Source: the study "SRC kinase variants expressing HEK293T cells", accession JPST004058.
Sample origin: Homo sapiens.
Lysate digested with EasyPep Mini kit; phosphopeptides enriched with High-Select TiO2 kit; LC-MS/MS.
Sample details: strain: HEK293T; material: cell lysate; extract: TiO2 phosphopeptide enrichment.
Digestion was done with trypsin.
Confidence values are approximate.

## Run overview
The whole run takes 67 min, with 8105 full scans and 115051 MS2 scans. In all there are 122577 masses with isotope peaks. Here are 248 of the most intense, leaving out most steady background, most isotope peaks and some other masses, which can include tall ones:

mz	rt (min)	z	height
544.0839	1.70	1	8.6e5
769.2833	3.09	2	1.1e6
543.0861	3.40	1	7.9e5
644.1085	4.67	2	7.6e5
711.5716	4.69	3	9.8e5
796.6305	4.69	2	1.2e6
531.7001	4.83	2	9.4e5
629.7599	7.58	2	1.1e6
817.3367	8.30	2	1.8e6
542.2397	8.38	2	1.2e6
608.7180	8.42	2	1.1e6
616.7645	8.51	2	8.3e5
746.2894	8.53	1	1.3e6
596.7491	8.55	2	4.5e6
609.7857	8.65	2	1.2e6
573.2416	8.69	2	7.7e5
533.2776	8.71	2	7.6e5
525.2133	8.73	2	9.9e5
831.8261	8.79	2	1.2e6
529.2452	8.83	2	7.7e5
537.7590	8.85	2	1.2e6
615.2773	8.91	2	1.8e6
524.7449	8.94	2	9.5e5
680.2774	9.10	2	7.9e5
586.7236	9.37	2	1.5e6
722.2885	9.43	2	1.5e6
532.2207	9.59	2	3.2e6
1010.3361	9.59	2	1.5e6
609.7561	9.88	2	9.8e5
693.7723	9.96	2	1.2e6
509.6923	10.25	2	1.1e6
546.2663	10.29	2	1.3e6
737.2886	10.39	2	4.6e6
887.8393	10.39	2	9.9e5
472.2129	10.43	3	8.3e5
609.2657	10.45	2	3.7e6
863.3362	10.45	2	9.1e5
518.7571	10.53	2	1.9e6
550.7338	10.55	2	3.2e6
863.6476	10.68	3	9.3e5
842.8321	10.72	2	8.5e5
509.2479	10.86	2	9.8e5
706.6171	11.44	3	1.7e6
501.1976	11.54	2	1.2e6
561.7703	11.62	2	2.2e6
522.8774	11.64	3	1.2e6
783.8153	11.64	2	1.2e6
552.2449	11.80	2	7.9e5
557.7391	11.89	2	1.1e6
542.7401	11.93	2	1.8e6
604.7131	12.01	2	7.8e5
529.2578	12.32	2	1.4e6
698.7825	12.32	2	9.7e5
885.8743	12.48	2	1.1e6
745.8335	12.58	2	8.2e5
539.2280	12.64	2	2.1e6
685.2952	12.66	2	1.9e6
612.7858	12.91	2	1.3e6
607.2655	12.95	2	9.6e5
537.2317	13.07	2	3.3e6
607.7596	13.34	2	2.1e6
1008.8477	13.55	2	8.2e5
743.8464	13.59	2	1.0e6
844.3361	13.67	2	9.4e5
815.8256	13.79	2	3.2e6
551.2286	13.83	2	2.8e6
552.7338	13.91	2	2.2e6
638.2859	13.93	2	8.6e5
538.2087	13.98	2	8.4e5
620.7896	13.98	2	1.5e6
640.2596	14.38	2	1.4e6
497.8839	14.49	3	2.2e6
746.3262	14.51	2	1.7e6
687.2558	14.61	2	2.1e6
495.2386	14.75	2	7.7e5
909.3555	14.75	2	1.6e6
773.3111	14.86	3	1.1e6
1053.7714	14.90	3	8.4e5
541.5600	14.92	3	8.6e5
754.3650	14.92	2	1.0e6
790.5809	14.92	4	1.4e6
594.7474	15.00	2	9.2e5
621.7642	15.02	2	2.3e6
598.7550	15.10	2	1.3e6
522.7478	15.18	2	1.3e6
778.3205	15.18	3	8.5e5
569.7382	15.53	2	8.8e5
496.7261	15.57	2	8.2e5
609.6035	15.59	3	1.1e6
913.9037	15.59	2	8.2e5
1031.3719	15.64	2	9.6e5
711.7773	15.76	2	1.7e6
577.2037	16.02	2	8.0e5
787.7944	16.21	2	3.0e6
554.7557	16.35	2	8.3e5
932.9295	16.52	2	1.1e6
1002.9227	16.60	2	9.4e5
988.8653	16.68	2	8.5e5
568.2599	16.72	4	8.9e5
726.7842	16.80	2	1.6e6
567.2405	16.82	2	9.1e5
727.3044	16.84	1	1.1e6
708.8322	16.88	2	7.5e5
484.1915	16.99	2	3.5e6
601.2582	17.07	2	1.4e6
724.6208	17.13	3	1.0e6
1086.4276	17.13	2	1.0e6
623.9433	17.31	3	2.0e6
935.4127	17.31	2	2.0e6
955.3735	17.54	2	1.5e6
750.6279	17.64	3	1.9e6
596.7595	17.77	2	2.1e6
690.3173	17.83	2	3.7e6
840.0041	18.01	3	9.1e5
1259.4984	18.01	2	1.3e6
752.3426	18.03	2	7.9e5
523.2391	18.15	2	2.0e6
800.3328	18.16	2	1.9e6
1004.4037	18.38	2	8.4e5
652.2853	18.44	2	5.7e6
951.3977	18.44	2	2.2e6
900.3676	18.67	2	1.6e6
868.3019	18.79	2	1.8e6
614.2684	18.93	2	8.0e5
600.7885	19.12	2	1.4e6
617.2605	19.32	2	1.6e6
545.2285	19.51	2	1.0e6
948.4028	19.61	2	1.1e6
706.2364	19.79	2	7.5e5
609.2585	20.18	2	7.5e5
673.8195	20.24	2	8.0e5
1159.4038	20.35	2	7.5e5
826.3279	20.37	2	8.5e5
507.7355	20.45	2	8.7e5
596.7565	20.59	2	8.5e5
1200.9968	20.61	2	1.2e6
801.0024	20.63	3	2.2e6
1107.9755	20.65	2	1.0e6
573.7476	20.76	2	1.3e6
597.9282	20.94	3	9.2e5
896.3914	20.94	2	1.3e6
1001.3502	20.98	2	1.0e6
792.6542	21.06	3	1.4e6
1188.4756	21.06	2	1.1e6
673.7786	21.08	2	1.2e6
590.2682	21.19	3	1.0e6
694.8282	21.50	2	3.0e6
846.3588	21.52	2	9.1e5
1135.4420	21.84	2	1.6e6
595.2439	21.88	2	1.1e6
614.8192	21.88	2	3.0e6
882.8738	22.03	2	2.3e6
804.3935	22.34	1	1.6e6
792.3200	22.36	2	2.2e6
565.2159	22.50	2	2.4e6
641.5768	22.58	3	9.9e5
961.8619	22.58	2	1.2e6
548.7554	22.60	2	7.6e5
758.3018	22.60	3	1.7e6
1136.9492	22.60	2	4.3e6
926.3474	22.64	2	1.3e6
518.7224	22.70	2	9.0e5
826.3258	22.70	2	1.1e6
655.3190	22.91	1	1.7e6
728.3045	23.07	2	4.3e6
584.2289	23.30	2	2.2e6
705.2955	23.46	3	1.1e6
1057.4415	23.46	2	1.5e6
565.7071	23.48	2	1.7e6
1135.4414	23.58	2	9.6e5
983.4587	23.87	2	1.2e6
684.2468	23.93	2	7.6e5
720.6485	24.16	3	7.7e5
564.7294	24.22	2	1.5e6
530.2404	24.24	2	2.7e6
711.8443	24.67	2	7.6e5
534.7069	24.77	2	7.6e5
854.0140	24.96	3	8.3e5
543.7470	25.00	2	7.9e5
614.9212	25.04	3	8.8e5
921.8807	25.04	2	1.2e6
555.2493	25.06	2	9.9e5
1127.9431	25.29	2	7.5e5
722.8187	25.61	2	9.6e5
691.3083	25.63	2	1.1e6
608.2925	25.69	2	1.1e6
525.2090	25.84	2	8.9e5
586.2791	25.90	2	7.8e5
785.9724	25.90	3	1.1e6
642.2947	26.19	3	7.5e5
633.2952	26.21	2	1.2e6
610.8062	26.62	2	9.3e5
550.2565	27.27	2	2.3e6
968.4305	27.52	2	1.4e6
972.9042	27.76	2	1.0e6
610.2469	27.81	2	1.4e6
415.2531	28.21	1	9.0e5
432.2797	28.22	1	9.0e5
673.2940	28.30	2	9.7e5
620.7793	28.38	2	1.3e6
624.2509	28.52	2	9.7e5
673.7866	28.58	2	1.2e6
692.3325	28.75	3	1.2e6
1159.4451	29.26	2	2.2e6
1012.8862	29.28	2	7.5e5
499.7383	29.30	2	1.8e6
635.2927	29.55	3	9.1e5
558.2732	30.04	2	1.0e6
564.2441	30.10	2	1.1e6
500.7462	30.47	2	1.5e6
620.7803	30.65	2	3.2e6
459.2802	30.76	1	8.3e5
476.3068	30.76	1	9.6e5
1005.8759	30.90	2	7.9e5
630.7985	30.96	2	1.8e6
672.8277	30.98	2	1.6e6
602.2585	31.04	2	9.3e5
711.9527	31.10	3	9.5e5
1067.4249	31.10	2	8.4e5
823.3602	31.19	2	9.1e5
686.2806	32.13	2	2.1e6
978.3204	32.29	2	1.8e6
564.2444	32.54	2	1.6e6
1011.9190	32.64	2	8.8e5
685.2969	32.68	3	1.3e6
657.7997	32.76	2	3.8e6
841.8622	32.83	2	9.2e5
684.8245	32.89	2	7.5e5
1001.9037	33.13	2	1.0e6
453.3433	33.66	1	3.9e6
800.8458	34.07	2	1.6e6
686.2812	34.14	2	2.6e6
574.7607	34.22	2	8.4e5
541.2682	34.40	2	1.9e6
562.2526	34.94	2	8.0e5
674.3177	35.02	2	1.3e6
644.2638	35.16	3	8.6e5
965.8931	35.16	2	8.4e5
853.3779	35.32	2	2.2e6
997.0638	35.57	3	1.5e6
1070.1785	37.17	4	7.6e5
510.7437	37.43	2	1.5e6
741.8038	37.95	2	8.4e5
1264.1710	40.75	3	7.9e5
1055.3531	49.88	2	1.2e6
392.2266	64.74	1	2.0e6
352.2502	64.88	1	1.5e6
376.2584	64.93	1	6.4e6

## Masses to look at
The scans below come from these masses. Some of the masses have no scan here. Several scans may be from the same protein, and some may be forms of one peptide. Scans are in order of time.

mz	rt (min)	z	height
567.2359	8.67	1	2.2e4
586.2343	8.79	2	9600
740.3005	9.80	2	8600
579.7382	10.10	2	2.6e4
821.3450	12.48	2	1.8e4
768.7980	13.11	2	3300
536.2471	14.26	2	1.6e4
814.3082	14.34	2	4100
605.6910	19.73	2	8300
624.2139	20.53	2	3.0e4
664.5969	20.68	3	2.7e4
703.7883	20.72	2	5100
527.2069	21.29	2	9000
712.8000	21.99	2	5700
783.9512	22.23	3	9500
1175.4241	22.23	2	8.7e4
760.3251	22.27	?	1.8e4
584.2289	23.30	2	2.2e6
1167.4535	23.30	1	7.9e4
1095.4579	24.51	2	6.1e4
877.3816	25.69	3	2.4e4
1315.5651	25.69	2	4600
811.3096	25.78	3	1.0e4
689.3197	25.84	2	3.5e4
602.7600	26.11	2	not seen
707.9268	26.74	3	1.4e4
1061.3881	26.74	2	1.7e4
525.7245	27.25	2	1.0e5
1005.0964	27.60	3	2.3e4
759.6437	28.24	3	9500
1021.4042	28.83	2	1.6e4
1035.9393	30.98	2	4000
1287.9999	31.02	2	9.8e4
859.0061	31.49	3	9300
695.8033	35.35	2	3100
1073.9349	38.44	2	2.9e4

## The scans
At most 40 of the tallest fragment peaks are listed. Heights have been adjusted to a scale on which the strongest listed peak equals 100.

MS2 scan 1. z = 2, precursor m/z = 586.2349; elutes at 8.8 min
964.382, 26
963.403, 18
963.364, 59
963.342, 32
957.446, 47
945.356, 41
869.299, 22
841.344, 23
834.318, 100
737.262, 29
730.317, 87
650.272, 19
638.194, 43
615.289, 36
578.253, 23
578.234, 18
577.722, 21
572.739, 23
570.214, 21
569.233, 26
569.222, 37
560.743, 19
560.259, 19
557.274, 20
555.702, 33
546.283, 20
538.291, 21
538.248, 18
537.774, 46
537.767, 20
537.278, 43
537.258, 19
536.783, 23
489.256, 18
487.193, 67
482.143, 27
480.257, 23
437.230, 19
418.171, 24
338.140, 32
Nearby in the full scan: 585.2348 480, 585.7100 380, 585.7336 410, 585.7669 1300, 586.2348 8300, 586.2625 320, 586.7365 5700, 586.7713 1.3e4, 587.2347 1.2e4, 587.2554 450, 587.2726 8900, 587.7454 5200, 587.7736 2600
ID: AHEGY[Phospho]VC[Carbamidomethyl]QK - 0.99
Protein: Transcription factor IIIA (GTF3A, Q92664)
Peak assignments:
  418.171 y3-NH3+
  577.722 p-NH3++
  638.194 b5+
  737.262 b6+
  834.318 y6+
  945.356 y7-H2O+
  963.364 y7+

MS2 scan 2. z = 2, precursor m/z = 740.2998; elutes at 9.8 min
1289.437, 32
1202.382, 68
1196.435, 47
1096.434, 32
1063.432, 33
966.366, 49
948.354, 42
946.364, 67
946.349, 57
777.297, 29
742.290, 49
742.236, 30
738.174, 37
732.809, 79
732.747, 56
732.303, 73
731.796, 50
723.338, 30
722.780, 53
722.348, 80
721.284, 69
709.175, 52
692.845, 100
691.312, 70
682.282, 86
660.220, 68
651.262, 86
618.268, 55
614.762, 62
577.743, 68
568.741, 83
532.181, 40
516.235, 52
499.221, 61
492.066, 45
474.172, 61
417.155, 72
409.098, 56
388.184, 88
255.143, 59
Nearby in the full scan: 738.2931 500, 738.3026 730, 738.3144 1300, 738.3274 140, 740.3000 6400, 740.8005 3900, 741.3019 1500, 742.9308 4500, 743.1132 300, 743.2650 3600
ID: DETAVQDY[Phospho]HGHK - 0.90
Protein: Prolyl endopeptidase (PREP, P48147)
Peak assignments:
  417.155 b4+
  474.172 y7-NH3++
  516.235 b5+
  618.268 y10++
  691.312 p-H3PO4++
  721.284 y5+
  731.796 p-NH3++
  732.303 p-NH3++ 13C
  732.809 p-NH3++ 13C2
  742.290 b7-NH3+
  946.364 y7-H2O+
  1063.432 y8+
  1196.435 b10+

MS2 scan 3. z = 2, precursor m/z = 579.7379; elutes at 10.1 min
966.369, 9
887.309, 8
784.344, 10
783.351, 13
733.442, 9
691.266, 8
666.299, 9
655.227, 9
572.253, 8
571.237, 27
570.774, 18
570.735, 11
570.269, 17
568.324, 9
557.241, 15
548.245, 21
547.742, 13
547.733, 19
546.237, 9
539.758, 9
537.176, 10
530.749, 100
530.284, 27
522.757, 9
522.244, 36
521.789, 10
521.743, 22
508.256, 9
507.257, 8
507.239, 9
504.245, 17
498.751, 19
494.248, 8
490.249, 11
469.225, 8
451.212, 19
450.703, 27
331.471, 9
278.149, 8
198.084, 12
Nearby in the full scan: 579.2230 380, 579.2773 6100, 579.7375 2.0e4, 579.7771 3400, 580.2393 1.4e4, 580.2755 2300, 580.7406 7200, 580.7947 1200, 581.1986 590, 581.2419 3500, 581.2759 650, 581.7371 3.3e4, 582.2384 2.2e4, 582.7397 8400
ID: RPM[Oxidation]SS[Phospho]PEMK - 0.70 or RPM[Oxidation]S[Phospho]SPEMK - 0.20
Protein: Host cell factor 1 (HCFC1, P51610)
Peak assignments for the leading candidate:
  278.149 y2+
  504.245 y4+
  530.749 p-H3PO4++
  547.742 p-CH4SO++
  557.241 b5-H3PO4+
  570.735 p-H2O++
  655.227 b5+
  783.351 b7-H3PO4+
  887.309 y7-H2O+

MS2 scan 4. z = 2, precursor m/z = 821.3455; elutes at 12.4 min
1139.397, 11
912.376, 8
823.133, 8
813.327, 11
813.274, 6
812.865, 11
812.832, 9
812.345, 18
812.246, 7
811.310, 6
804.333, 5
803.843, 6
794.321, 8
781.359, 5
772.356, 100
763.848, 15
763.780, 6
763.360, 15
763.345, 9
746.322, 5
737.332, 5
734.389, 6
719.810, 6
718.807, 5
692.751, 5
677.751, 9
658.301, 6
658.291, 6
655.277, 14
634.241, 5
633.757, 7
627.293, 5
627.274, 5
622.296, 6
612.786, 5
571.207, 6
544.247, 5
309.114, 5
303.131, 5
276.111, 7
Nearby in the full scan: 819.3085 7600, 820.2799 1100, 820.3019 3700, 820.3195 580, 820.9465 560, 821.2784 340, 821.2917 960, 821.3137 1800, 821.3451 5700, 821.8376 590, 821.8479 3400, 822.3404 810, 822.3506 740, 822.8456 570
ID: STNSHQSS[Phospho]TENELK - 0.40 or STNSHQS[Phospho]STENELK - 0.35 or STNSHQSST[Phospho]ENELK - 0.15
Protein: R3H domain-containing protein 1 (R3HDM1, Q15032)
Peak assignments for the leading candidate:
  303.131 b3+
  655.277 b6+
  772.356 p-H3PO4++
  812.345 p-H2O++
  812.832 p-NH3++
  813.327 p-NH3++ 13C
  912.376 b9-H3PO4+
  1139.397 b10+

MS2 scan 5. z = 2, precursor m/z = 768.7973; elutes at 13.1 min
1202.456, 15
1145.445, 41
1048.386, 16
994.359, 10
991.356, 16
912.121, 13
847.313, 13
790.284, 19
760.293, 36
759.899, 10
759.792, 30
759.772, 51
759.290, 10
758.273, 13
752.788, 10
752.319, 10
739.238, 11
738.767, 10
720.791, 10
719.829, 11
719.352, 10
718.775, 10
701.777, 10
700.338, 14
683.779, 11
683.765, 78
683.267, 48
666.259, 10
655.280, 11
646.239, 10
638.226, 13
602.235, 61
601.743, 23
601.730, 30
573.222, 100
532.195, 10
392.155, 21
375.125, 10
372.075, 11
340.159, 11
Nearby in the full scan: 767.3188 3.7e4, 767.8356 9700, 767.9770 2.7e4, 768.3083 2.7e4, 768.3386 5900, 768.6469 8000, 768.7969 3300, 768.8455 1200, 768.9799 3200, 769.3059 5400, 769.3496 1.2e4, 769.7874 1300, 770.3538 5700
ID: GNYGPGGSGGSGGY[Phospho]GGR - 0.99
Protein: Heterogeneous nuclear ribonucleoproteins A2/B1 (HNRNPA2B1, P22626)
Peak assignments:
  375.125 b4-NH3+
  392.155 b4+
  532.195 y4+
  573.222 y13++
  601.730 y14++
  646.239 y6+
  683.267 y15++
  683.765 y15++ 13C
  759.792 p-H2O++
  760.293 p-NH3++
  790.284 y8+
  847.313 y9+
  991.356 y11+
  1048.386 y12+
  1145.445 y13+
  1202.456 y14+

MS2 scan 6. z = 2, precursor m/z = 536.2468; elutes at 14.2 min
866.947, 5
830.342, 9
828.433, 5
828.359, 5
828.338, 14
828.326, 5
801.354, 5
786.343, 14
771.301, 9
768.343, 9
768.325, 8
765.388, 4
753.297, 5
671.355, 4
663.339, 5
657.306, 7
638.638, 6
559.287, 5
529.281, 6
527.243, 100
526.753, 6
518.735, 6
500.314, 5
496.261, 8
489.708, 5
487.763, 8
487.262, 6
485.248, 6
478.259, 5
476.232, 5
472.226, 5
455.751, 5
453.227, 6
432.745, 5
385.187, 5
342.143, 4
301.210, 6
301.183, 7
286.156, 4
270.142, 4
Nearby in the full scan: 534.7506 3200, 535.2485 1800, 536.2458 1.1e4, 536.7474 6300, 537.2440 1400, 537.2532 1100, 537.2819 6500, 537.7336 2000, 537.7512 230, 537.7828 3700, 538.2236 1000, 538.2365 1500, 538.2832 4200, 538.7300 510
ID: ERELY[Phospho]GPK - 0.98
Protein: Chromobox protein homolog 6 (CBX6, O95503)
Peak assignments:
  286.156 b2+
  301.183 y3+
  487.262 p-H3PO4++
  527.243 p-H2O++
  657.306 y5+
  753.297 b5-H2O+
  768.325 y6-H2O+
  771.301 b5+
  786.343 y6+
  828.326 b6+

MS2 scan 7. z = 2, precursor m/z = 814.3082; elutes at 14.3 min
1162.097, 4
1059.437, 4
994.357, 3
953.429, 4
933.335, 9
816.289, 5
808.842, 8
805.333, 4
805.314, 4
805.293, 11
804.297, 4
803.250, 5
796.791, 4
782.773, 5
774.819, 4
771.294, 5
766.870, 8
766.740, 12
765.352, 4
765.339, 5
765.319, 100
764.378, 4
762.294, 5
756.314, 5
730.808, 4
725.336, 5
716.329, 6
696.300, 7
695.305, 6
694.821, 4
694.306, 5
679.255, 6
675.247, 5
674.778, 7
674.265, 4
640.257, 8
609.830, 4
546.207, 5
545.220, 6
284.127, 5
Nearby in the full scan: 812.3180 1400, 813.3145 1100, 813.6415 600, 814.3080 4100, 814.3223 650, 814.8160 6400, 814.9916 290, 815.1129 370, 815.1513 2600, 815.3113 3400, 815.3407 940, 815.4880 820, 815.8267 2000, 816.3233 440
ID: S[Phospho]IEEREEEY[Phospho]QR - 0.99
Protein: R3H domain-containing protein 1 (R3HDM1, Q15032) (or a close relative)
Peak assignments:
  545.220 y7++
  546.207 y3+
  674.265 y9++
  675.247 y4+
  730.808 y10++
  765.319 p-H3PO4++
  804.297 y5+
  805.293 p-H2O++
  933.335 y6+

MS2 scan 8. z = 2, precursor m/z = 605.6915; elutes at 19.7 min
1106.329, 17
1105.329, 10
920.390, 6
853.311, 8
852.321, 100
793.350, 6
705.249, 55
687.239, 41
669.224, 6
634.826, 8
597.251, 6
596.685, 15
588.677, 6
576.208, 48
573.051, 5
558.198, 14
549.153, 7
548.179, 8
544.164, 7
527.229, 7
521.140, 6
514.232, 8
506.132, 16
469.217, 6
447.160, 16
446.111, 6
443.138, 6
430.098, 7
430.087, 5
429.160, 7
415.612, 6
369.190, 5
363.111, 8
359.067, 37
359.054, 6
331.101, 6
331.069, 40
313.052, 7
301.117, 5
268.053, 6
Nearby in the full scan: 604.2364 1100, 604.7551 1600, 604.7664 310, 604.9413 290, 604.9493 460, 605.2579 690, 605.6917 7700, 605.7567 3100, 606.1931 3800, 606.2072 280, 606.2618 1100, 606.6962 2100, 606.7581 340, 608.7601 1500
ID: DY[Phospho]FEEY[Phospho]GK - 0.99
Protein: Heterogeneous nuclear ribonucleoproteins A2/B1 (HNRNPA2B1, P22626)
Peak assignments:
  331.069 a2+
  359.067 b2+
  447.160 y3+
  506.132 b3+
  548.179 y7++
  558.198 y4-H2O+
  576.208 y4+
  596.685 p-H2O++
  687.239 y5-H2O+
  705.249 y5+
  852.321 y6+

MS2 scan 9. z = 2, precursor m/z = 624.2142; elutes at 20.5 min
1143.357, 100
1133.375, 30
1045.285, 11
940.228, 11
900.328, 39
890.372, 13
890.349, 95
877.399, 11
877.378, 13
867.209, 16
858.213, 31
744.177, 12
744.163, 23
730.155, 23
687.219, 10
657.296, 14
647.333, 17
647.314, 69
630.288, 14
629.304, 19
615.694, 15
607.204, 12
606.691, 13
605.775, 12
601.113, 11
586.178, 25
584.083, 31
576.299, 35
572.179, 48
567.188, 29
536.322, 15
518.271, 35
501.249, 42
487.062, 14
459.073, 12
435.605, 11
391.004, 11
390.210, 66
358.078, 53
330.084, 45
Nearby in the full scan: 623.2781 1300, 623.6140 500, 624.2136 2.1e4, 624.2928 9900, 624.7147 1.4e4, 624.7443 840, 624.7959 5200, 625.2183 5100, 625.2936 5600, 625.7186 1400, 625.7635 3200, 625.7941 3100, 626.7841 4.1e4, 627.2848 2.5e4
ID: NY[Phospho]Y[Phospho]EQWGK - 0.99
Protein: Heterogeneous nuclear ribonucleoproteins A2/B1 (HNRNPA2B1, P22626)
Peak assignments:
  330.084 a2+
  358.078 b2+
  390.210 y3+
  501.249 y4-NH3+
  518.271 y4+
  567.188 y7++
  584.083 b3-NH3+
  601.113 b3+
  615.694 p-NH3++
  629.304 y5-H2O+
  630.288 y5-NH3+
  647.314 y5+
  687.219 internal Y[Phospho]EQW
  730.155 b4+
  744.163 internal Y[Phospho]Y[Phospho]EQ
  858.213 b5+
  890.349 y6+
  1133.375 y7+

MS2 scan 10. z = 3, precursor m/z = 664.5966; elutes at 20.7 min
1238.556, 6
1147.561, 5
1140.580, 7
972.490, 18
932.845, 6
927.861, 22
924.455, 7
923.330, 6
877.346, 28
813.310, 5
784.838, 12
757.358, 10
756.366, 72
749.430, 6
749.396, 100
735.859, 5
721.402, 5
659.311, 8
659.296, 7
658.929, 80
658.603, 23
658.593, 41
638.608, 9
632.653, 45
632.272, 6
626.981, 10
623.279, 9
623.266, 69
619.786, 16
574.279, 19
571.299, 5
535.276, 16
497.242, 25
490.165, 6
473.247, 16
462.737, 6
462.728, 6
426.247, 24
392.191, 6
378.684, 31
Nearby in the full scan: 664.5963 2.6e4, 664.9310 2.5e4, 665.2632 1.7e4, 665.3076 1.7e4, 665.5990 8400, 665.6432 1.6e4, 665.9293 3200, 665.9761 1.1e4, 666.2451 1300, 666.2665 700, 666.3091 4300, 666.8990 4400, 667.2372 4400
ID: HTGERPFVC[Carbamidomethyl]DY[Phospho]EGC[Carbamidomethyl]GK - 0.90
Protein: Transcription factor IIIA (GTF3A, Q92664)
Peak assignments:
  462.737 b8++
  658.593 p-H2O+++
  658.929 p-NH3+++
  877.346 y14++
  923.330 b15++
  924.455 b8+
  927.861 y15++

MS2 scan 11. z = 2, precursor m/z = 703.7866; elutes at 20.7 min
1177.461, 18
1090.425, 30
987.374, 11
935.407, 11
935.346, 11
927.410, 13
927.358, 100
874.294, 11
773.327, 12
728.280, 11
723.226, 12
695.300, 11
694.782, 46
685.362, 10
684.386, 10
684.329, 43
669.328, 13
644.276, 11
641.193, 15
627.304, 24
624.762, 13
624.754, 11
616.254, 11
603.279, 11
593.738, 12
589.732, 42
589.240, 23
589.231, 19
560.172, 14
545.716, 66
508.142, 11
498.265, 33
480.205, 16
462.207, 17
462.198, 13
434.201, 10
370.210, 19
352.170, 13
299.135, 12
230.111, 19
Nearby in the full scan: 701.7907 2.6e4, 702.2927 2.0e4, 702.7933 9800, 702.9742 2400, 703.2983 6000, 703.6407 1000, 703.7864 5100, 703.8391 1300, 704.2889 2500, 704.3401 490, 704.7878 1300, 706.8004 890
ID: TGASYY[Phospho]GEQTLH - 0.99
Protein: Eukaryotic translation initiation factor 2A (EIF2A, Q9BY44)
Peak assignments:
  230.111 b3+
  299.135 b4-H2O+
  370.210 y3+
  462.198 b5-H2O+
  480.205 b5+
  498.265 y4+
  545.716 y8++
  589.231 y9++
  624.754 y10++
  627.304 y5+
  684.329 y6+
  694.782 p-H2O++
  723.226 b6+
  927.358 y7+
  1090.425 y8+
  1177.461 y9+

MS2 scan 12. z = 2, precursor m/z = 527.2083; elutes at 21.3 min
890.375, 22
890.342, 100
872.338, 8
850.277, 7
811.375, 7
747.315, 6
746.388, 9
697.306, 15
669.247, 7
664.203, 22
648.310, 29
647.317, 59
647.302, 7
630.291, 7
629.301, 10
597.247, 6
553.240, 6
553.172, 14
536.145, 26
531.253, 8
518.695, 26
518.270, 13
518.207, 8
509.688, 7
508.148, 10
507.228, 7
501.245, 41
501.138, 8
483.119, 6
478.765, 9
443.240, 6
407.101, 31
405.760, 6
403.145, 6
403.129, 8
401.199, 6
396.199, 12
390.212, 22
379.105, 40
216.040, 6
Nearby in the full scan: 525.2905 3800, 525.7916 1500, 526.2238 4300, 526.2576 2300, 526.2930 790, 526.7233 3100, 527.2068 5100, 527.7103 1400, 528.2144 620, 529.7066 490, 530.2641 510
Relative to scan 9, this peptide measures about 194.01 Da lighter. The peaks in common include that scan's y3+, y4+, y5+ and y6+. Shifted by that mass: scan 9's b3+ to 407.101 (b2+ here), b4+ to 536.145 (b3+ here), b5+ to 664.203 (b4+ here).
ID: YY[Phospho]EQWGK - 0.90 or Y[Phospho]YEQWGK - 0.05
Protein: Heterogeneous nuclear ribonucleoproteins A2/B1 (HNRNPA2B1, P22626)
Peak assignments for the leading candidate:
  379.105 a2+
  390.212 y3+
  407.101 b2+
  501.138 internal Y[Phospho]EQ
  501.245 y4-NH3+
  508.148 a3+
  518.207 p-H2O++
  518.270 y4+
  518.695 p-NH3++
  536.145 b3+
  629.301 y5-H2O+
  630.291 y5-NH3+
  647.317 y5+
  664.203 b4+
  850.277 b5+
  872.338 y6-H2O+
  890.342 y6+

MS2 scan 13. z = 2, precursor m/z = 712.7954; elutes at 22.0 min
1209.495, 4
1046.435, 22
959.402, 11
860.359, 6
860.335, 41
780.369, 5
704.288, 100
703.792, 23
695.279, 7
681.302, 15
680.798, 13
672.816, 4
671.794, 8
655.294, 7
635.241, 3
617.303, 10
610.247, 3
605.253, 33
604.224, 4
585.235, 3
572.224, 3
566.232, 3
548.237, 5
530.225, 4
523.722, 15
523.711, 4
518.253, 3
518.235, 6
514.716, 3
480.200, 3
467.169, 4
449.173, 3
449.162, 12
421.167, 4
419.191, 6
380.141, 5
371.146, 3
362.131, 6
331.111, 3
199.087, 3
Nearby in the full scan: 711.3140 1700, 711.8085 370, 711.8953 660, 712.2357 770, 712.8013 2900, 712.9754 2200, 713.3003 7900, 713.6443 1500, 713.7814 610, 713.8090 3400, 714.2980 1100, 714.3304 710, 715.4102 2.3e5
ID: RPTDY[Phospho]FAEM[Oxidation]AK - 0.55 or something unlisted - 0.45
Protein: Probable rRNA-processing protein EBP2 (EBNA1BP2, Q99848), if the peptide is right
Peak assignments:
  548.237 y5-NH3+
  604.224 b9++
  680.798 p-CH4SO++
  681.302 p-CH4SO++ 13C
  703.792 p-H2O++
  704.288 p-NH3++
  860.335 b6+

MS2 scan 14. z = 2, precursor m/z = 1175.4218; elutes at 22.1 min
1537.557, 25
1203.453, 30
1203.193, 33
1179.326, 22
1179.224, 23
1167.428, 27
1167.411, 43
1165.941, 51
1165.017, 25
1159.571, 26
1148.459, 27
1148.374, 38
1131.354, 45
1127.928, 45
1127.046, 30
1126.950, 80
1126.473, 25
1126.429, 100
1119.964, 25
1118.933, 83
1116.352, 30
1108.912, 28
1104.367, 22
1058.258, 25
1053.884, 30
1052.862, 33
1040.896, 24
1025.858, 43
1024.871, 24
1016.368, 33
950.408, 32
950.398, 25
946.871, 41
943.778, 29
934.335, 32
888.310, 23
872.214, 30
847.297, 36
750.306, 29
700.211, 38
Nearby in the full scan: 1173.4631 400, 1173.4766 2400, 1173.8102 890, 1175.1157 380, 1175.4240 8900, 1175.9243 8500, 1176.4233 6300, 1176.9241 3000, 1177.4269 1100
ID: NMGGPY[Phospho]GGGNYGPGGSGGS[Phospho]GGYGGR - 0.45 or NMGGPYGGGNY[Phospho]GPGGSGGS[Phospho]GGYGGR - 0.35 or something unlisted - 0.20
Protein: Heterogeneous nuclear ribonucleoproteins A2/B1 (HNRNPA2B1, P22626)
Peak assignments for the leading candidate:
  700.211 b6+
  847.297 y9+
  934.335 y10+
  946.871 y21-H3PO4++
  950.408 y12-H3PO4+
  1052.862 y23++
  1126.429 p-H3PO4++
  1131.354 b11-NH3+
  1148.374 b11+

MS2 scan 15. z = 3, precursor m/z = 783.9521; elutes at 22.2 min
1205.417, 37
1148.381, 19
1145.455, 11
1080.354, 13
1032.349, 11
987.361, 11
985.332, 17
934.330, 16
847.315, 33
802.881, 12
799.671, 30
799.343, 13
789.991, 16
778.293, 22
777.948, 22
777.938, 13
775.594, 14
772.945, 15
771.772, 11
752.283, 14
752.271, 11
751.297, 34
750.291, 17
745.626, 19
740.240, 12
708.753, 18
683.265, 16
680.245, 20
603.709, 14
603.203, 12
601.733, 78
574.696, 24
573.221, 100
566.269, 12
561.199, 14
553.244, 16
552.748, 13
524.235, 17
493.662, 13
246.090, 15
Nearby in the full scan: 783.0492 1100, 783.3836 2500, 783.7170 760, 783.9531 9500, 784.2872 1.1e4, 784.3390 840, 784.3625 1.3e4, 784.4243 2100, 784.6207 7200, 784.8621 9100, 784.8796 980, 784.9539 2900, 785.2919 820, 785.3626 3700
Compared with scan 5, the neutral mass is about 813.25 Da heavier. The peaks in common include scan 5's y9+, y13+, y13++, y14++ and y15++. Shifted by that mass: that scan's b4+ to 1205.417 (b12+ here).
ID: NMGGPY[Phospho]GGGNYGPGGSGGS[Phospho]GGYGGR - 0.85 or something unlisted - 0.15
Protein: Heterogeneous nuclear ribonucleoproteins A2/B1 (HNRNPA2B1, P22626)
Peak assignments:
  246.090 b2+
  524.235 y13-H3PO4++
  552.748 y14-H3PO4++
  566.269 y6+
  573.221 y13++
  601.733 y14++
  683.265 y15++
  751.297 p-H3PO4+++
  777.948 p-H2O+++
  847.315 y9+
  934.330 y10+
  985.332 b10+
  987.361 y21-NH3++
  1145.455 y13+
  1148.381 b11+
  1205.417 b12+

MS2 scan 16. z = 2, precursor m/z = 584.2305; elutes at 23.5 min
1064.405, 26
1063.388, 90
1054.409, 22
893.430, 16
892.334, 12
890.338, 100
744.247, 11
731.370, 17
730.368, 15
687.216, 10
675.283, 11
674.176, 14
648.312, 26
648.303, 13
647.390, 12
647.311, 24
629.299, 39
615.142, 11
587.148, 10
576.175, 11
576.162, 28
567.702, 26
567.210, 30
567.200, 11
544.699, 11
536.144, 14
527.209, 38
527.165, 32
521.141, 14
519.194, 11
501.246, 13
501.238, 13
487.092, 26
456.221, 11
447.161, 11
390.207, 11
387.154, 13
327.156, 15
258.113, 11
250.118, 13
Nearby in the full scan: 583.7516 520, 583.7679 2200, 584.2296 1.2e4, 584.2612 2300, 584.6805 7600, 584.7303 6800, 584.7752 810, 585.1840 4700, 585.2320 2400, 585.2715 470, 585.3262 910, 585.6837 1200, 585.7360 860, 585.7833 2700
Compared with scan 9, this peptide measures about 79.97 Da lighter. The peaks in common include that scan's y3+, y5+ and y6+. Moved by the same mass, divided by the ion's charge: scan 9's b3+ to 521.141, y7++ to 527.209.
ID: NYY[Phospho]EQWGK - 0.99
Protein: Heterogeneous nuclear ribonucleoproteins A2/B1 (HNRNPA2B1, P22626)
Peak assignments:
  250.118 a2+
  390.207 y3+
  501.246 y4-NH3+
  521.141 b3+
  527.209 y7++
  536.144 internal YY[Phospho]E
  629.299 y5-H2O+
  647.311 y5+
  687.216 internal Y[Phospho]EQW
  890.338 y6+

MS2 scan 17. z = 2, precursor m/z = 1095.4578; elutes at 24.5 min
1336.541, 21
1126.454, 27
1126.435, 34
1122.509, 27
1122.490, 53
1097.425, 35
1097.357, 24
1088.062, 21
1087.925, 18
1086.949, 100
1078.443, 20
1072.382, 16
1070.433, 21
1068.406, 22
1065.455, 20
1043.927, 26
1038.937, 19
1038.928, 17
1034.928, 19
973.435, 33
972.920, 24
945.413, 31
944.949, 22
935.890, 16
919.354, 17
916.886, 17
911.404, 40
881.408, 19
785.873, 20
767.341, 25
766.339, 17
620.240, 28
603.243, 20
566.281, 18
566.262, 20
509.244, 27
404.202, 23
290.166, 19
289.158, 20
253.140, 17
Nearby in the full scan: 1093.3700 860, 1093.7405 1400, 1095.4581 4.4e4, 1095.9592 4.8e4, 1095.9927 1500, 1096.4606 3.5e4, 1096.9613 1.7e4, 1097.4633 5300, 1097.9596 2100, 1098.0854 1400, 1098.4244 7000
ID: NMGGPYGGGNYGPGGSGGSGGYGGR - 0.90
Protein: Heterogeneous nuclear ribonucleoproteins A2/B1 (HNRNPA2B1, P22626)
Peak assignments:
  289.158 y3+
  509.244 y5+
  566.262 y6+
  620.240 b6+
  767.341 y9+
  911.404 y11+
  935.890 y22-NH3++
  972.920 y23++
  1065.455 y13+
  1068.406 b11+
  1086.949 p-NH3++
  1122.490 y14+
  1336.541 b15+

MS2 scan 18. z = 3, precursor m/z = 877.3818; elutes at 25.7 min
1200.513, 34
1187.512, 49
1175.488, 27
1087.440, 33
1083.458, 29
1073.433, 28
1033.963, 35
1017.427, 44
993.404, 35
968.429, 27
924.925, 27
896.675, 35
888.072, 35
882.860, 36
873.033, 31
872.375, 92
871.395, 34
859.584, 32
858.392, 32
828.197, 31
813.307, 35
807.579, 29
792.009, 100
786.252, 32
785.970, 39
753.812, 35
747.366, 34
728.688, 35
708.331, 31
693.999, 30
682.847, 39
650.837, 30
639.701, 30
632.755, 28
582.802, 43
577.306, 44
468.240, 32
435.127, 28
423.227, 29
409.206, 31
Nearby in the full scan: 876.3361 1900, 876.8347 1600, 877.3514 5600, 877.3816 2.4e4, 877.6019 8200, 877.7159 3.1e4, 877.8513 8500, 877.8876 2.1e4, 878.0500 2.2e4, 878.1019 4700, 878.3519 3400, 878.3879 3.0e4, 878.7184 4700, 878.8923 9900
ID: QEPIES[Phospho]DEEEAEPPREVEPGQR - 0.90
Protein: Histone deacetylase 4 (HDAC4, P56524)
Peak assignments:
  468.240 b4+
  582.802 y10++
  682.847 y12++
  747.366 y13++
  924.925 y16-H2O++
  968.429 y17-H3PO4++
  1017.427 y17++
  1073.433 y18-NH3++
  1087.440 b18++

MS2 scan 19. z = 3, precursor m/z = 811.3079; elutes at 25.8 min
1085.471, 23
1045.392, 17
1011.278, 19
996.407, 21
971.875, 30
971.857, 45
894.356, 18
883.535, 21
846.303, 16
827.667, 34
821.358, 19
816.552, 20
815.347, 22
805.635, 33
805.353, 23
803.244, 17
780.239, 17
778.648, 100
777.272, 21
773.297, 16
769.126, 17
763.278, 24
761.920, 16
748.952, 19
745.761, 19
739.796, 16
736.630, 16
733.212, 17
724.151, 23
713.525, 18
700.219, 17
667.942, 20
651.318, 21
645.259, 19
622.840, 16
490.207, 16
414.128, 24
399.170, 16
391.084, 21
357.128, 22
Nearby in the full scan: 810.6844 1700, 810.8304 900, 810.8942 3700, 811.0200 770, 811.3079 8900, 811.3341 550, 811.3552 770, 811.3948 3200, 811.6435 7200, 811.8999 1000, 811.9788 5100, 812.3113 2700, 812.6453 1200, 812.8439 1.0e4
ID: GGGGNFGPGPGSN[Deamidated]FRGGS[Phospho]DGY[Phospho]GSGR - 0.50 or something unlisted - 0.50
Protein: Heterogeneous nuclear ribonucleoproteins A2/B1 (HNRNPA2B1, P22626), if the peptide is right
Peak assignments:
  490.207 b6+
  745.761 y13++
  773.297 y23+++
  778.648 p-H3PO4+++
  805.635 p-NH3+++
  894.356 y18-H3PO4++
  971.857 y19++
  996.407 y20-H3PO4++
  1045.392 y20++

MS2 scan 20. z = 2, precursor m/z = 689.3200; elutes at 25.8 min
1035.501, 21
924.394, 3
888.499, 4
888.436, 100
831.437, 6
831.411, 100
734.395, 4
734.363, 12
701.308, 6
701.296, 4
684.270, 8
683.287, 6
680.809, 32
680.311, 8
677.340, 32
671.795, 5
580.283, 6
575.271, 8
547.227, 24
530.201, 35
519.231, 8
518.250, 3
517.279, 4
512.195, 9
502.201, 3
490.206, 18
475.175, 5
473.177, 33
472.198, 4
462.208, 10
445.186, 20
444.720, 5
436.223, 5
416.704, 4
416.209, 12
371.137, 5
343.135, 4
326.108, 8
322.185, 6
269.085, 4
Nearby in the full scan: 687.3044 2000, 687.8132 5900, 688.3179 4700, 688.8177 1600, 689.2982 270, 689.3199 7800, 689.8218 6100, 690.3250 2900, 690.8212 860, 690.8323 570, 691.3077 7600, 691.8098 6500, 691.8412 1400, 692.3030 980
ID: GGGGNFGPGPGSNFR - 0.99
Protein: Heterogeneous nuclear ribonucleoproteins A2/B1 (HNRNPA2B1, P22626)
Peak assignments:
  322.185 y2+
  326.108 b5-NH3+
  343.135 b5+
  416.209 y8++
  436.223 y3+
  444.720 y9++
  462.208 a6+
  472.198 b6-H2O+
  473.177 b6-NH3+
  490.206 b6+
  518.250 y10++
  519.231 a7+
  530.201 b7-NH3+
  547.227 b7+
  575.271 y11++
  580.283 y5+
  677.340 y6+
  680.311 p-H2O++
  680.809 p-NH3++
  683.287 b9-H2O+
  684.270 b9-NH3+
  701.296 b9+
  734.363 y7+
  831.411 y8+
  888.436 y9+
  924.394 b12-H2O+
  1035.501 y10+

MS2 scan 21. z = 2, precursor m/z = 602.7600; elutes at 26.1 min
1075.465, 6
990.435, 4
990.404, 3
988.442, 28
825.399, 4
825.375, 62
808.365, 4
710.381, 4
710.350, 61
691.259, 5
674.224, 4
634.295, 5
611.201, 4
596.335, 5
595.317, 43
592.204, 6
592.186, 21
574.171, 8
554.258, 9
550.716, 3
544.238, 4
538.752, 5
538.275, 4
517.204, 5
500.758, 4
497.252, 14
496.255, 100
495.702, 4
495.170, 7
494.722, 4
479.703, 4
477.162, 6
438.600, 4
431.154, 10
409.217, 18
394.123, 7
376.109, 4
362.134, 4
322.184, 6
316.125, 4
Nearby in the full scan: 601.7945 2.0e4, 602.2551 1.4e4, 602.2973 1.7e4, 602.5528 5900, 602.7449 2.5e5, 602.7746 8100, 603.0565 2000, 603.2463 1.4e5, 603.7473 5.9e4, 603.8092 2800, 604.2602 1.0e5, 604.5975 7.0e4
ID: ESYDDVSSFR - 0.99
Protein: Probable rRNA-processing protein EBP2 (EBNA1BP2, Q99848)
Peak assignments:
  322.184 y2+
  362.134 b3-H2O+
  394.123 internal YDD
  409.217 y3+
  477.162 b4-H2O+
  494.722 y8++
  495.170 b4+
  496.255 y4+
  592.186 b5-H2O+
  595.317 y5+
  691.259 b6-H2O+
  710.350 y6+
  825.375 y7+
  988.442 y8+
  1075.465 y9+

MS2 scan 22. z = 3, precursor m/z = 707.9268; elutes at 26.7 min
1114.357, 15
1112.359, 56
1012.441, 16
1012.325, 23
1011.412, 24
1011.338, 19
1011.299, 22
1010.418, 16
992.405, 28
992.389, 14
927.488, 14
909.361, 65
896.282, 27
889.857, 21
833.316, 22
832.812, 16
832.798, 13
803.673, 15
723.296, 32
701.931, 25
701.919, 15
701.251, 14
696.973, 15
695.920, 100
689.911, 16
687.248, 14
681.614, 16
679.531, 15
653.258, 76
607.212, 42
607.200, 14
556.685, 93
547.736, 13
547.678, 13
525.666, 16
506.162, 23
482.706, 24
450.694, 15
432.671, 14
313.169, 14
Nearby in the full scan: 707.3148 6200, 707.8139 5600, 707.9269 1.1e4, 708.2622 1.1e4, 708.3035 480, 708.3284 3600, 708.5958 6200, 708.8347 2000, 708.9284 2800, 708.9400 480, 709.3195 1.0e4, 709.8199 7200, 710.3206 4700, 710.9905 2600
ID: Y[Phospho]TIGHAWTTDY[Phospho]GC[Carbamidomethyl]SDSK - 0.90
Protein: Prolyl endopeptidase (PREP, P48147)
Peak assignments:
  506.162 y8++
  547.678 y9-H2O++
  556.685 y9++
  607.212 y10++
  653.258 y6+
  701.919 p-H2O+++
  723.296 b6+
  832.812 y14++
  833.316 y14++ 13C
  896.282 y7+
  909.361 b7+
  992.405 b8-H2O+
  1010.418 b8+
  1011.299 y8+
  1112.359 y9+

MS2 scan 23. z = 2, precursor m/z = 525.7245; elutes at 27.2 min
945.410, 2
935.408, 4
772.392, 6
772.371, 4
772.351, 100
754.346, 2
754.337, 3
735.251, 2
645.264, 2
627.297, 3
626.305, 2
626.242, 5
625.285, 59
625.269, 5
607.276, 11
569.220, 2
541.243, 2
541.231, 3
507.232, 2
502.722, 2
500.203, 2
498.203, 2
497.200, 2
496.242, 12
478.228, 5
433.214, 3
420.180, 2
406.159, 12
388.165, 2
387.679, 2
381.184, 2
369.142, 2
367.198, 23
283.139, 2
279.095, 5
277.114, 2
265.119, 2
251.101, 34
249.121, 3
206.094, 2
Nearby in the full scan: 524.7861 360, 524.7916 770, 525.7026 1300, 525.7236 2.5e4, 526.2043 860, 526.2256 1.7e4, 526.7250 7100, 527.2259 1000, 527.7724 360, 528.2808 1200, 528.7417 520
ID: DYFEEYGK - 0.99
Protein: Heterogeneous nuclear ribonucleoproteins A2/B1 (HNRNPA2B1, P22626)
Peak assignments:
  251.101 a2+
  279.095 b2+
  367.198 y3+
  406.159 internal FEE
  478.228 y4-H2O+
  496.242 y4+
  569.220 internal YFEE
  607.276 y5-H2O+
  625.285 y5+
  754.337 y6-H2O+
  772.351 y6+
  935.408 y7+

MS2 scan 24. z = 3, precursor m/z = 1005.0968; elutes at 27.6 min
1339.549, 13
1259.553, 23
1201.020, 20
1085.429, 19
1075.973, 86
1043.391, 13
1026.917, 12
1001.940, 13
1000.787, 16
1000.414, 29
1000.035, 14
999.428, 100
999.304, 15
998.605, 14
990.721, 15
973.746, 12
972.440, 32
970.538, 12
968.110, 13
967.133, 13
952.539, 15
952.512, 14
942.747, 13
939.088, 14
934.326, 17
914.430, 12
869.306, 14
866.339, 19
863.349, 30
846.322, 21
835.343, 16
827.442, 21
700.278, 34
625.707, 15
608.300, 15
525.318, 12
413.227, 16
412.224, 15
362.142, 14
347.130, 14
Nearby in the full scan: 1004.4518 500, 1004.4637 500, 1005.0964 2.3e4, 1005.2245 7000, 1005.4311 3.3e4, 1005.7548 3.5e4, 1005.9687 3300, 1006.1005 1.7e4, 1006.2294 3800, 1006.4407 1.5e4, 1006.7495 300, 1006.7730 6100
ID: GMFYNSYPQQDGKS[Phospho]DGTETSTNLHQK - 0.55 or GMFYNSYPQQDGKSDGTET[Phospho]STNLHQK - 0.15 or GMFYNSYPQQDGKSDGT[Phospho]ETSTNLHQK - 0.10 or GMFYNSYPQQDGKSDGTETS[Phospho]TNLHQK - 0.05
Protein: Prolyl endopeptidase (PREP, P48147)
Peak assignments for the leading candidate:
  412.224 y3+
  525.318 y4+
  608.300 y11++
  700.278 b6+
  827.442 y7+
  835.343 a7+
  846.322 b7-NH3+
  863.349 b7+
  914.430 y17-H3PO4++
  972.440 p-H3PO4+++
  999.428 p-NH3+++
  1043.391 b18++
  1075.973 y19++
  1085.429 b19-NH3++
  1201.020 y21++
  1339.549 y23++

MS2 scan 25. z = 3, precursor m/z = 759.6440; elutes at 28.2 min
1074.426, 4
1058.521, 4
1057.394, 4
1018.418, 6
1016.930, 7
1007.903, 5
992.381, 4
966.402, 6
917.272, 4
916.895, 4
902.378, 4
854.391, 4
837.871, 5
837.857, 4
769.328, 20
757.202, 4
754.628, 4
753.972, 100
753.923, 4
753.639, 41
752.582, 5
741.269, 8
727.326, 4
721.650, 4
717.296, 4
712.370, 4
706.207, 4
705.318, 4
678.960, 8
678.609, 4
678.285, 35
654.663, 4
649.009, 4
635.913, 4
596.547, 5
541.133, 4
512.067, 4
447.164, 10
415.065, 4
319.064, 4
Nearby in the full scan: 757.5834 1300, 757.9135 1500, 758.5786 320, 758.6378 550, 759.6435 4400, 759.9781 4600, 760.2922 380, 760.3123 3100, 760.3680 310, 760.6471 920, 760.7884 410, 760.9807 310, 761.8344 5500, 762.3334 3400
ID: EDTEEHHLRDYFEEY[Phospho]GK - 0.75 or EDTEEHHLRDY[Phospho]FEEYGK - 0.15
Protein: Heterogeneous nuclear ribonucleoproteins A2/B1 (HNRNPA2B1, P22626)
Peak assignments for the leading candidate:
  447.164 y3+
  678.285 y15+++
  741.269 b6+
  753.639 p-H2O+++
  753.972 p-NH3+++
  966.402 y14++
  1016.930 y15++
  1057.394 b16-NH3++

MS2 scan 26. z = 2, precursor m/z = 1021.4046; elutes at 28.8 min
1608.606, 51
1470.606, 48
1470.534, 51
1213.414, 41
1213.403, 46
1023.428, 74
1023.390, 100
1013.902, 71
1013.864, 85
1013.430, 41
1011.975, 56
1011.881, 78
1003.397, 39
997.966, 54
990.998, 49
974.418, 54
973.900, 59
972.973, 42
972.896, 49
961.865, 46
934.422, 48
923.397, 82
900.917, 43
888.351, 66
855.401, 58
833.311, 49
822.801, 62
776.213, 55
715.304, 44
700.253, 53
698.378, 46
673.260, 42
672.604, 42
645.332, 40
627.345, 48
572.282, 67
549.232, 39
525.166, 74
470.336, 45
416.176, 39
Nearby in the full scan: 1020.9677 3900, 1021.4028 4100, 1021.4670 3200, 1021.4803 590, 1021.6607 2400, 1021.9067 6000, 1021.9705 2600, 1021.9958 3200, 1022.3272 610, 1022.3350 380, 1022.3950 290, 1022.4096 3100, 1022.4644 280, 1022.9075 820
ID: YTIGHAWTTDY[Phospho]GC[Carbamidomethyl]SDSK - 0.55 or something unlisted - 0.45
Protein: Prolyl endopeptidase (PREP, P48147), if the peptide is right
Peak assignments:
  572.282 b5+
  700.253 y11++
  1213.403 y10+
  1470.534 y12+

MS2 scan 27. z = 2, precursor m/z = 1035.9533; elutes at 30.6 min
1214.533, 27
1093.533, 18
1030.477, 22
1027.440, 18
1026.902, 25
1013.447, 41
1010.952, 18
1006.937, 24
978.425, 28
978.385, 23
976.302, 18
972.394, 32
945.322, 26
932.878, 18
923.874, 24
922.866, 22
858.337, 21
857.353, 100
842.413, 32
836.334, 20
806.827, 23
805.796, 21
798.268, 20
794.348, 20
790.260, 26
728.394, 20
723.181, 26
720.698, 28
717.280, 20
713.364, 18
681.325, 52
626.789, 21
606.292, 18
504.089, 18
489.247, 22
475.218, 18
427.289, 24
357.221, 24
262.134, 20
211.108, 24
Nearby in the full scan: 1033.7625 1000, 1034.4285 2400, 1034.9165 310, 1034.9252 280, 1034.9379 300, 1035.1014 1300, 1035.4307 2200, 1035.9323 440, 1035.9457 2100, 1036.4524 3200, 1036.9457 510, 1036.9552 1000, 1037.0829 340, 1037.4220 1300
ID: IIEVEEEQEDPY[Phospho]LNDR - 0.90
Protein: Fibulin-1 (FBLN1, P23142)
Peak assignments:
  713.364 b6+
  842.413 b7+
  857.353 y6+
  858.337 y13++
  922.866 y14++
  972.394 y7+
  1027.440 p-NH3++
  1214.533 b10+

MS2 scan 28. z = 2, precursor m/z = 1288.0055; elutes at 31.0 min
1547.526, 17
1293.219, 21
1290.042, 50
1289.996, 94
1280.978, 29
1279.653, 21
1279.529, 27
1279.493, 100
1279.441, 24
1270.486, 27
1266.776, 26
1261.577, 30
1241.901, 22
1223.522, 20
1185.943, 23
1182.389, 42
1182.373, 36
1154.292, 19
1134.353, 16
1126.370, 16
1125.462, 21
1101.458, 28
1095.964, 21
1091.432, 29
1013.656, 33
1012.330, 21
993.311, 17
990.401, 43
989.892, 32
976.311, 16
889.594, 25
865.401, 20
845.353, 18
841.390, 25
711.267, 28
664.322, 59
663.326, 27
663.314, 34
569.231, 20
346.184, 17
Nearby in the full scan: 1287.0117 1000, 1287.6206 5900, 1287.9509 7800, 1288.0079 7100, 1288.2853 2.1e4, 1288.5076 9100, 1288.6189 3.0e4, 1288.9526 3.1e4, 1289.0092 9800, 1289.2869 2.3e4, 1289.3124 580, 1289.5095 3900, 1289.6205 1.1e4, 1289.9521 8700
ID: GFGDGYNGYGGGPGGGNFGGS[Phospho]PGYGGGR - 0.45 or GFGDGYNGY[Phospho]GGGPGGGNFGGSPGYGGGR - 0.15 or something unlisted - 0.40
Protein: Heterogeneous nuclear ribonucleoproteins A2/B1 (HNRNPA2B1, P22626), if the peptide is right
Peak assignments for the leading candidate:
  346.184 y4+
  663.326 y7+
  711.267 b7+
  989.892 y22++
  990.401 y22++ 13C
  1091.432 y11+
  1185.943 y26++
  1279.493 p-NH3++

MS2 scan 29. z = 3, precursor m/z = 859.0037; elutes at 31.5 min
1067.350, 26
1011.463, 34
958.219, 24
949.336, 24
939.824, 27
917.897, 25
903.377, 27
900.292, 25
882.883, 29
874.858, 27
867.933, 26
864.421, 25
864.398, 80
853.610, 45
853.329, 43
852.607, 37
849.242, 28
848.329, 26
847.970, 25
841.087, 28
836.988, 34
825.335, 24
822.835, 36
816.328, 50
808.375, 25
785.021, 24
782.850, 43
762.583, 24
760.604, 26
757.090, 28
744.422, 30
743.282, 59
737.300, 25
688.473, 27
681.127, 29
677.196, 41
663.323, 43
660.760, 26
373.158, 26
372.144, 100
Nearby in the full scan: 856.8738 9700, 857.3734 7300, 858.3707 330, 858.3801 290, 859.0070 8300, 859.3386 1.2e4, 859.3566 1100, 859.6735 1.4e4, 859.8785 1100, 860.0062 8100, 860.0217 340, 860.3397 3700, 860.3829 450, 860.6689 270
ID: GFGDGY[Phospho]NGYGGGPGGGNFGGSPGYGGGR - 0.50 or GFGDGYNGY[Phospho]GGGPGGGNFGGSPGYGGGR - 0.05 or something unlisted - 0.45
Protein: Heterogeneous nuclear ribonucleoproteins A2/B1 (HNRNPA2B1, P22626), if the peptide is right
Peak assignments for the leading candidate:
  663.323 y7+
  677.196 b6+
  782.850 y19++
  853.329 p-NH3+++
  864.398 y10+
  1011.463 y11+

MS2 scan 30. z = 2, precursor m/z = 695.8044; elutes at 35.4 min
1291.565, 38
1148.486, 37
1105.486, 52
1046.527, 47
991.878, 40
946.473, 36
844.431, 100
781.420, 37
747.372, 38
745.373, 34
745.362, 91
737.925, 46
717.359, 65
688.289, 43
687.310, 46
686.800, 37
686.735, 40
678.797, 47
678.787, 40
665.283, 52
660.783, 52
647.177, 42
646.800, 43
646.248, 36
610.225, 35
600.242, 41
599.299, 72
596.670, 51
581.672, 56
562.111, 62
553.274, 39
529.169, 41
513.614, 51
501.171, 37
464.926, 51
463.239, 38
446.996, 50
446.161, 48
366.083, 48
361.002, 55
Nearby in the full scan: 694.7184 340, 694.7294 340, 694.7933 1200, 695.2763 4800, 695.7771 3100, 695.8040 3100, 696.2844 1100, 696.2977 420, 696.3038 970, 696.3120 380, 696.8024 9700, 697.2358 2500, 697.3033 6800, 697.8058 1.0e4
ID: TY[Phospho]TTVFNLQSH - 0.65 or T[Phospho]YTTVFNLQSH - 0.05 or something unlisted - 0.30
Protein: Transcription factor IIIA (GTF3A, Q92664), if the peptide is right
Peak assignments for the leading candidate:
  529.169 b4-H2O+
  646.248 b5+
  686.800 p-H2O++
  745.362 y6+
  844.431 y7+
  1046.527 y9+

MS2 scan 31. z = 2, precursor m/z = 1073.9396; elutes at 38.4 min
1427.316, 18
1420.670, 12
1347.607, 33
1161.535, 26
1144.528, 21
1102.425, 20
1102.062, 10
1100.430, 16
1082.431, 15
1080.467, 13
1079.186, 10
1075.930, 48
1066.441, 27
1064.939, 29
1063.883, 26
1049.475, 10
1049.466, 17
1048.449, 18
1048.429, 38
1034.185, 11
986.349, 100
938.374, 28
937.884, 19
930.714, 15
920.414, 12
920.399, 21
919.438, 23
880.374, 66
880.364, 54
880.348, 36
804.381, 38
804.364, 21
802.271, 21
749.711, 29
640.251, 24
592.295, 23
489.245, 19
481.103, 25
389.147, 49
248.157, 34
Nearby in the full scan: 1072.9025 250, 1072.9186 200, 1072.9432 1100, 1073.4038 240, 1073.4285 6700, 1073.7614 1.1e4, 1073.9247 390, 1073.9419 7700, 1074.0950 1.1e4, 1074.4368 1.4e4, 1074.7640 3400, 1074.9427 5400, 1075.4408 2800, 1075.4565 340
ID: IC[Carbamidomethyl]DPY[Phospho]AWLEDPDSEQTK - 0.90
Protein: Prolyl endopeptidase (PREP, P48147)
Peak assignments:
  248.157 y2+
  389.147 b3+
  592.295 y5+
  804.381 y7+
  986.349 b7+
  1048.449 y9+
  1064.939 p-H2O++
  1161.535 y10+
  1347.607 y11+

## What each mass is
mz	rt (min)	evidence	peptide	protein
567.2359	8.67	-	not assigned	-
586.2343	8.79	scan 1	AHEGY[Phospho]VC[Carbamidomethyl]QK	GTF3A
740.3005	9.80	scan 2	DETAVQDY[Phospho]HGHK	PREP
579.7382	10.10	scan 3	RPM[Oxidation]SS[Phospho]PEMK (site uncertain)	HCFC1
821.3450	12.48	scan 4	STNSHQSS[Phospho]TENELK (site uncertain)	R3HDM1
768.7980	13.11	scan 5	GNYGPGGSGGSGGY[Phospho]GGR	HNRNPA2B1
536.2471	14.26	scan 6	ERELY[Phospho]GPK	CBX6
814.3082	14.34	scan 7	S[Phospho]IEEREEEY[Phospho]QR	R3HDM1 (or a close relative)
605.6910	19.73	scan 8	DY[Phospho]FEEY[Phospho]GK	HNRNPA2B1
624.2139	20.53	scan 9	NY[Phospho]Y[Phospho]EQWGK	HNRNPA2B1
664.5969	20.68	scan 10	HTGERPFVC[Carbamidomethyl]DY[Phospho]EGC[Carbamidomethyl]GK	GTF3A
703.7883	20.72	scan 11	TGASYY[Phospho]GEQTLH	EIF2A
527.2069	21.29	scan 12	YY[Phospho]EQWGK (site uncertain)	HNRNPA2B1
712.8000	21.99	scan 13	RPTDY[Phospho]FAEM[Oxidation]AK (uncertain)	EBNA1BP2, if the peptide is right
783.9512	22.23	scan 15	NMGGPY[Phospho]GGGNYGPGGSGGS[Phospho]GGYGGR	HNRNPA2B1
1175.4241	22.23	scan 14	NMGGPY[Phospho]GGGNYGPGGSGGS[Phospho]GGYGGR (site uncertain)	HNRNPA2B1
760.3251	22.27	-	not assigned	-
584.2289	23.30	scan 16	NYY[Phospho]EQWGK	HNRNPA2B1
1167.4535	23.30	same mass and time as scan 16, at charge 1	NYY[Phospho]EQWGK	HNRNPA2B1
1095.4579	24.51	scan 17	NMGGPYGGGNYGPGGSGGSGGYGGR	HNRNPA2B1
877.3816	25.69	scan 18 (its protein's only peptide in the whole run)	QEPIES[Phospho]DEEEAEPPREVEPGQR	HDAC4 (rests on one peptide)
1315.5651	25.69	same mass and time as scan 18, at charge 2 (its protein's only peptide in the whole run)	QEPIES[Phospho]DEEEAEPPREVEPGQR	HDAC4 (rests on one peptide)
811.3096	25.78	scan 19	GGGGNFGPGPGSN[Deamidated]FRGGS[Phospho]DGY[Phospho]GSGR (uncertain)	HNRNPA2B1, if the peptide is right
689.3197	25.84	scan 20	GGGGNFGPGPGSNFR	HNRNPA2B1
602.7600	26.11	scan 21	ESYDDVSSFR	EBNA1BP2
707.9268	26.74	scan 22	Y[Phospho]TIGHAWTTDY[Phospho]GC[Carbamidomethyl]SDSK	PREP
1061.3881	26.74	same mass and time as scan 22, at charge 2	Y[Phospho]TIGHAWTTDY[Phospho]GC[Carbamidomethyl]SDSK	PREP
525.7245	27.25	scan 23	DYFEEYGK	HNRNPA2B1
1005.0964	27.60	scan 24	GMFYNSYPQQDGKS[Phospho]DGTETSTNLHQK (site uncertain)	PREP
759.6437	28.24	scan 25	EDTEEHHLRDYFEEY[Phospho]GK (site uncertain)	HNRNPA2B1
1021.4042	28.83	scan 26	YTIGHAWTTDY[Phospho]GC[Carbamidomethyl]SDSK (uncertain)	PREP, if the peptide is right
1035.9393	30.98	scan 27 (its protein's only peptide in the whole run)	IIEVEEEQEDPY[Phospho]LNDR	FBLN1 (rests on one peptide)
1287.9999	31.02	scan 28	GFGDGYNGYGGGPGGGNFGGS[Phospho]PGYGGGR (only a guess)	HNRNPA2B1, if the peptide is right
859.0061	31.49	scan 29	GFGDGY[Phospho]NGYGGGPGGGNFGGSPGYGGGR (uncertain)	HNRNPA2B1, if the peptide is right
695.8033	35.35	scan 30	TY[Phospho]TTVFNLQSH (uncertain)	GTF3A, if the peptide is right
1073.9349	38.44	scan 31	IC[Carbamidomethyl]DPY[Phospho]AWLEDPDSEQTK	PREP

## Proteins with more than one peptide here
- Scans 1 and 10: 2 peptides of Transcription factor IIIA (GTF3A, Q92664). These scans cover residues 64-79 and 185-193 of its 365 residues. Scan 30 may belong here too.
- Scans 2, 22, 24 and 31: 4 peptides of Prolyl endopeptidase (PREP, P48147). These scans cover residues 12-40, 184-209 and 589-605 of its 710 residues. Scan 26 may belong here too.
- Scans 4 and 7: 2 peptides of R3H domain-containing protein 1 (R3HDM1, Q15032). These scans cover residues 282-292 and 340-353 of its 1099 residues. 1 of the peptides could also come from a close relative.
- Scans 5, 8, 9, 12, 14, 15, 16, 17, 20, 23 and 25: 7 peptides of Heterogeneous nuclear ribonucleoproteins A2/B1 (HNRNPA2B1, P22626). These scans cover residues 39-46, 121-137, 214-228 and 326-350 of its 353 residues. Scans 19, 28 and 29 may belong here too.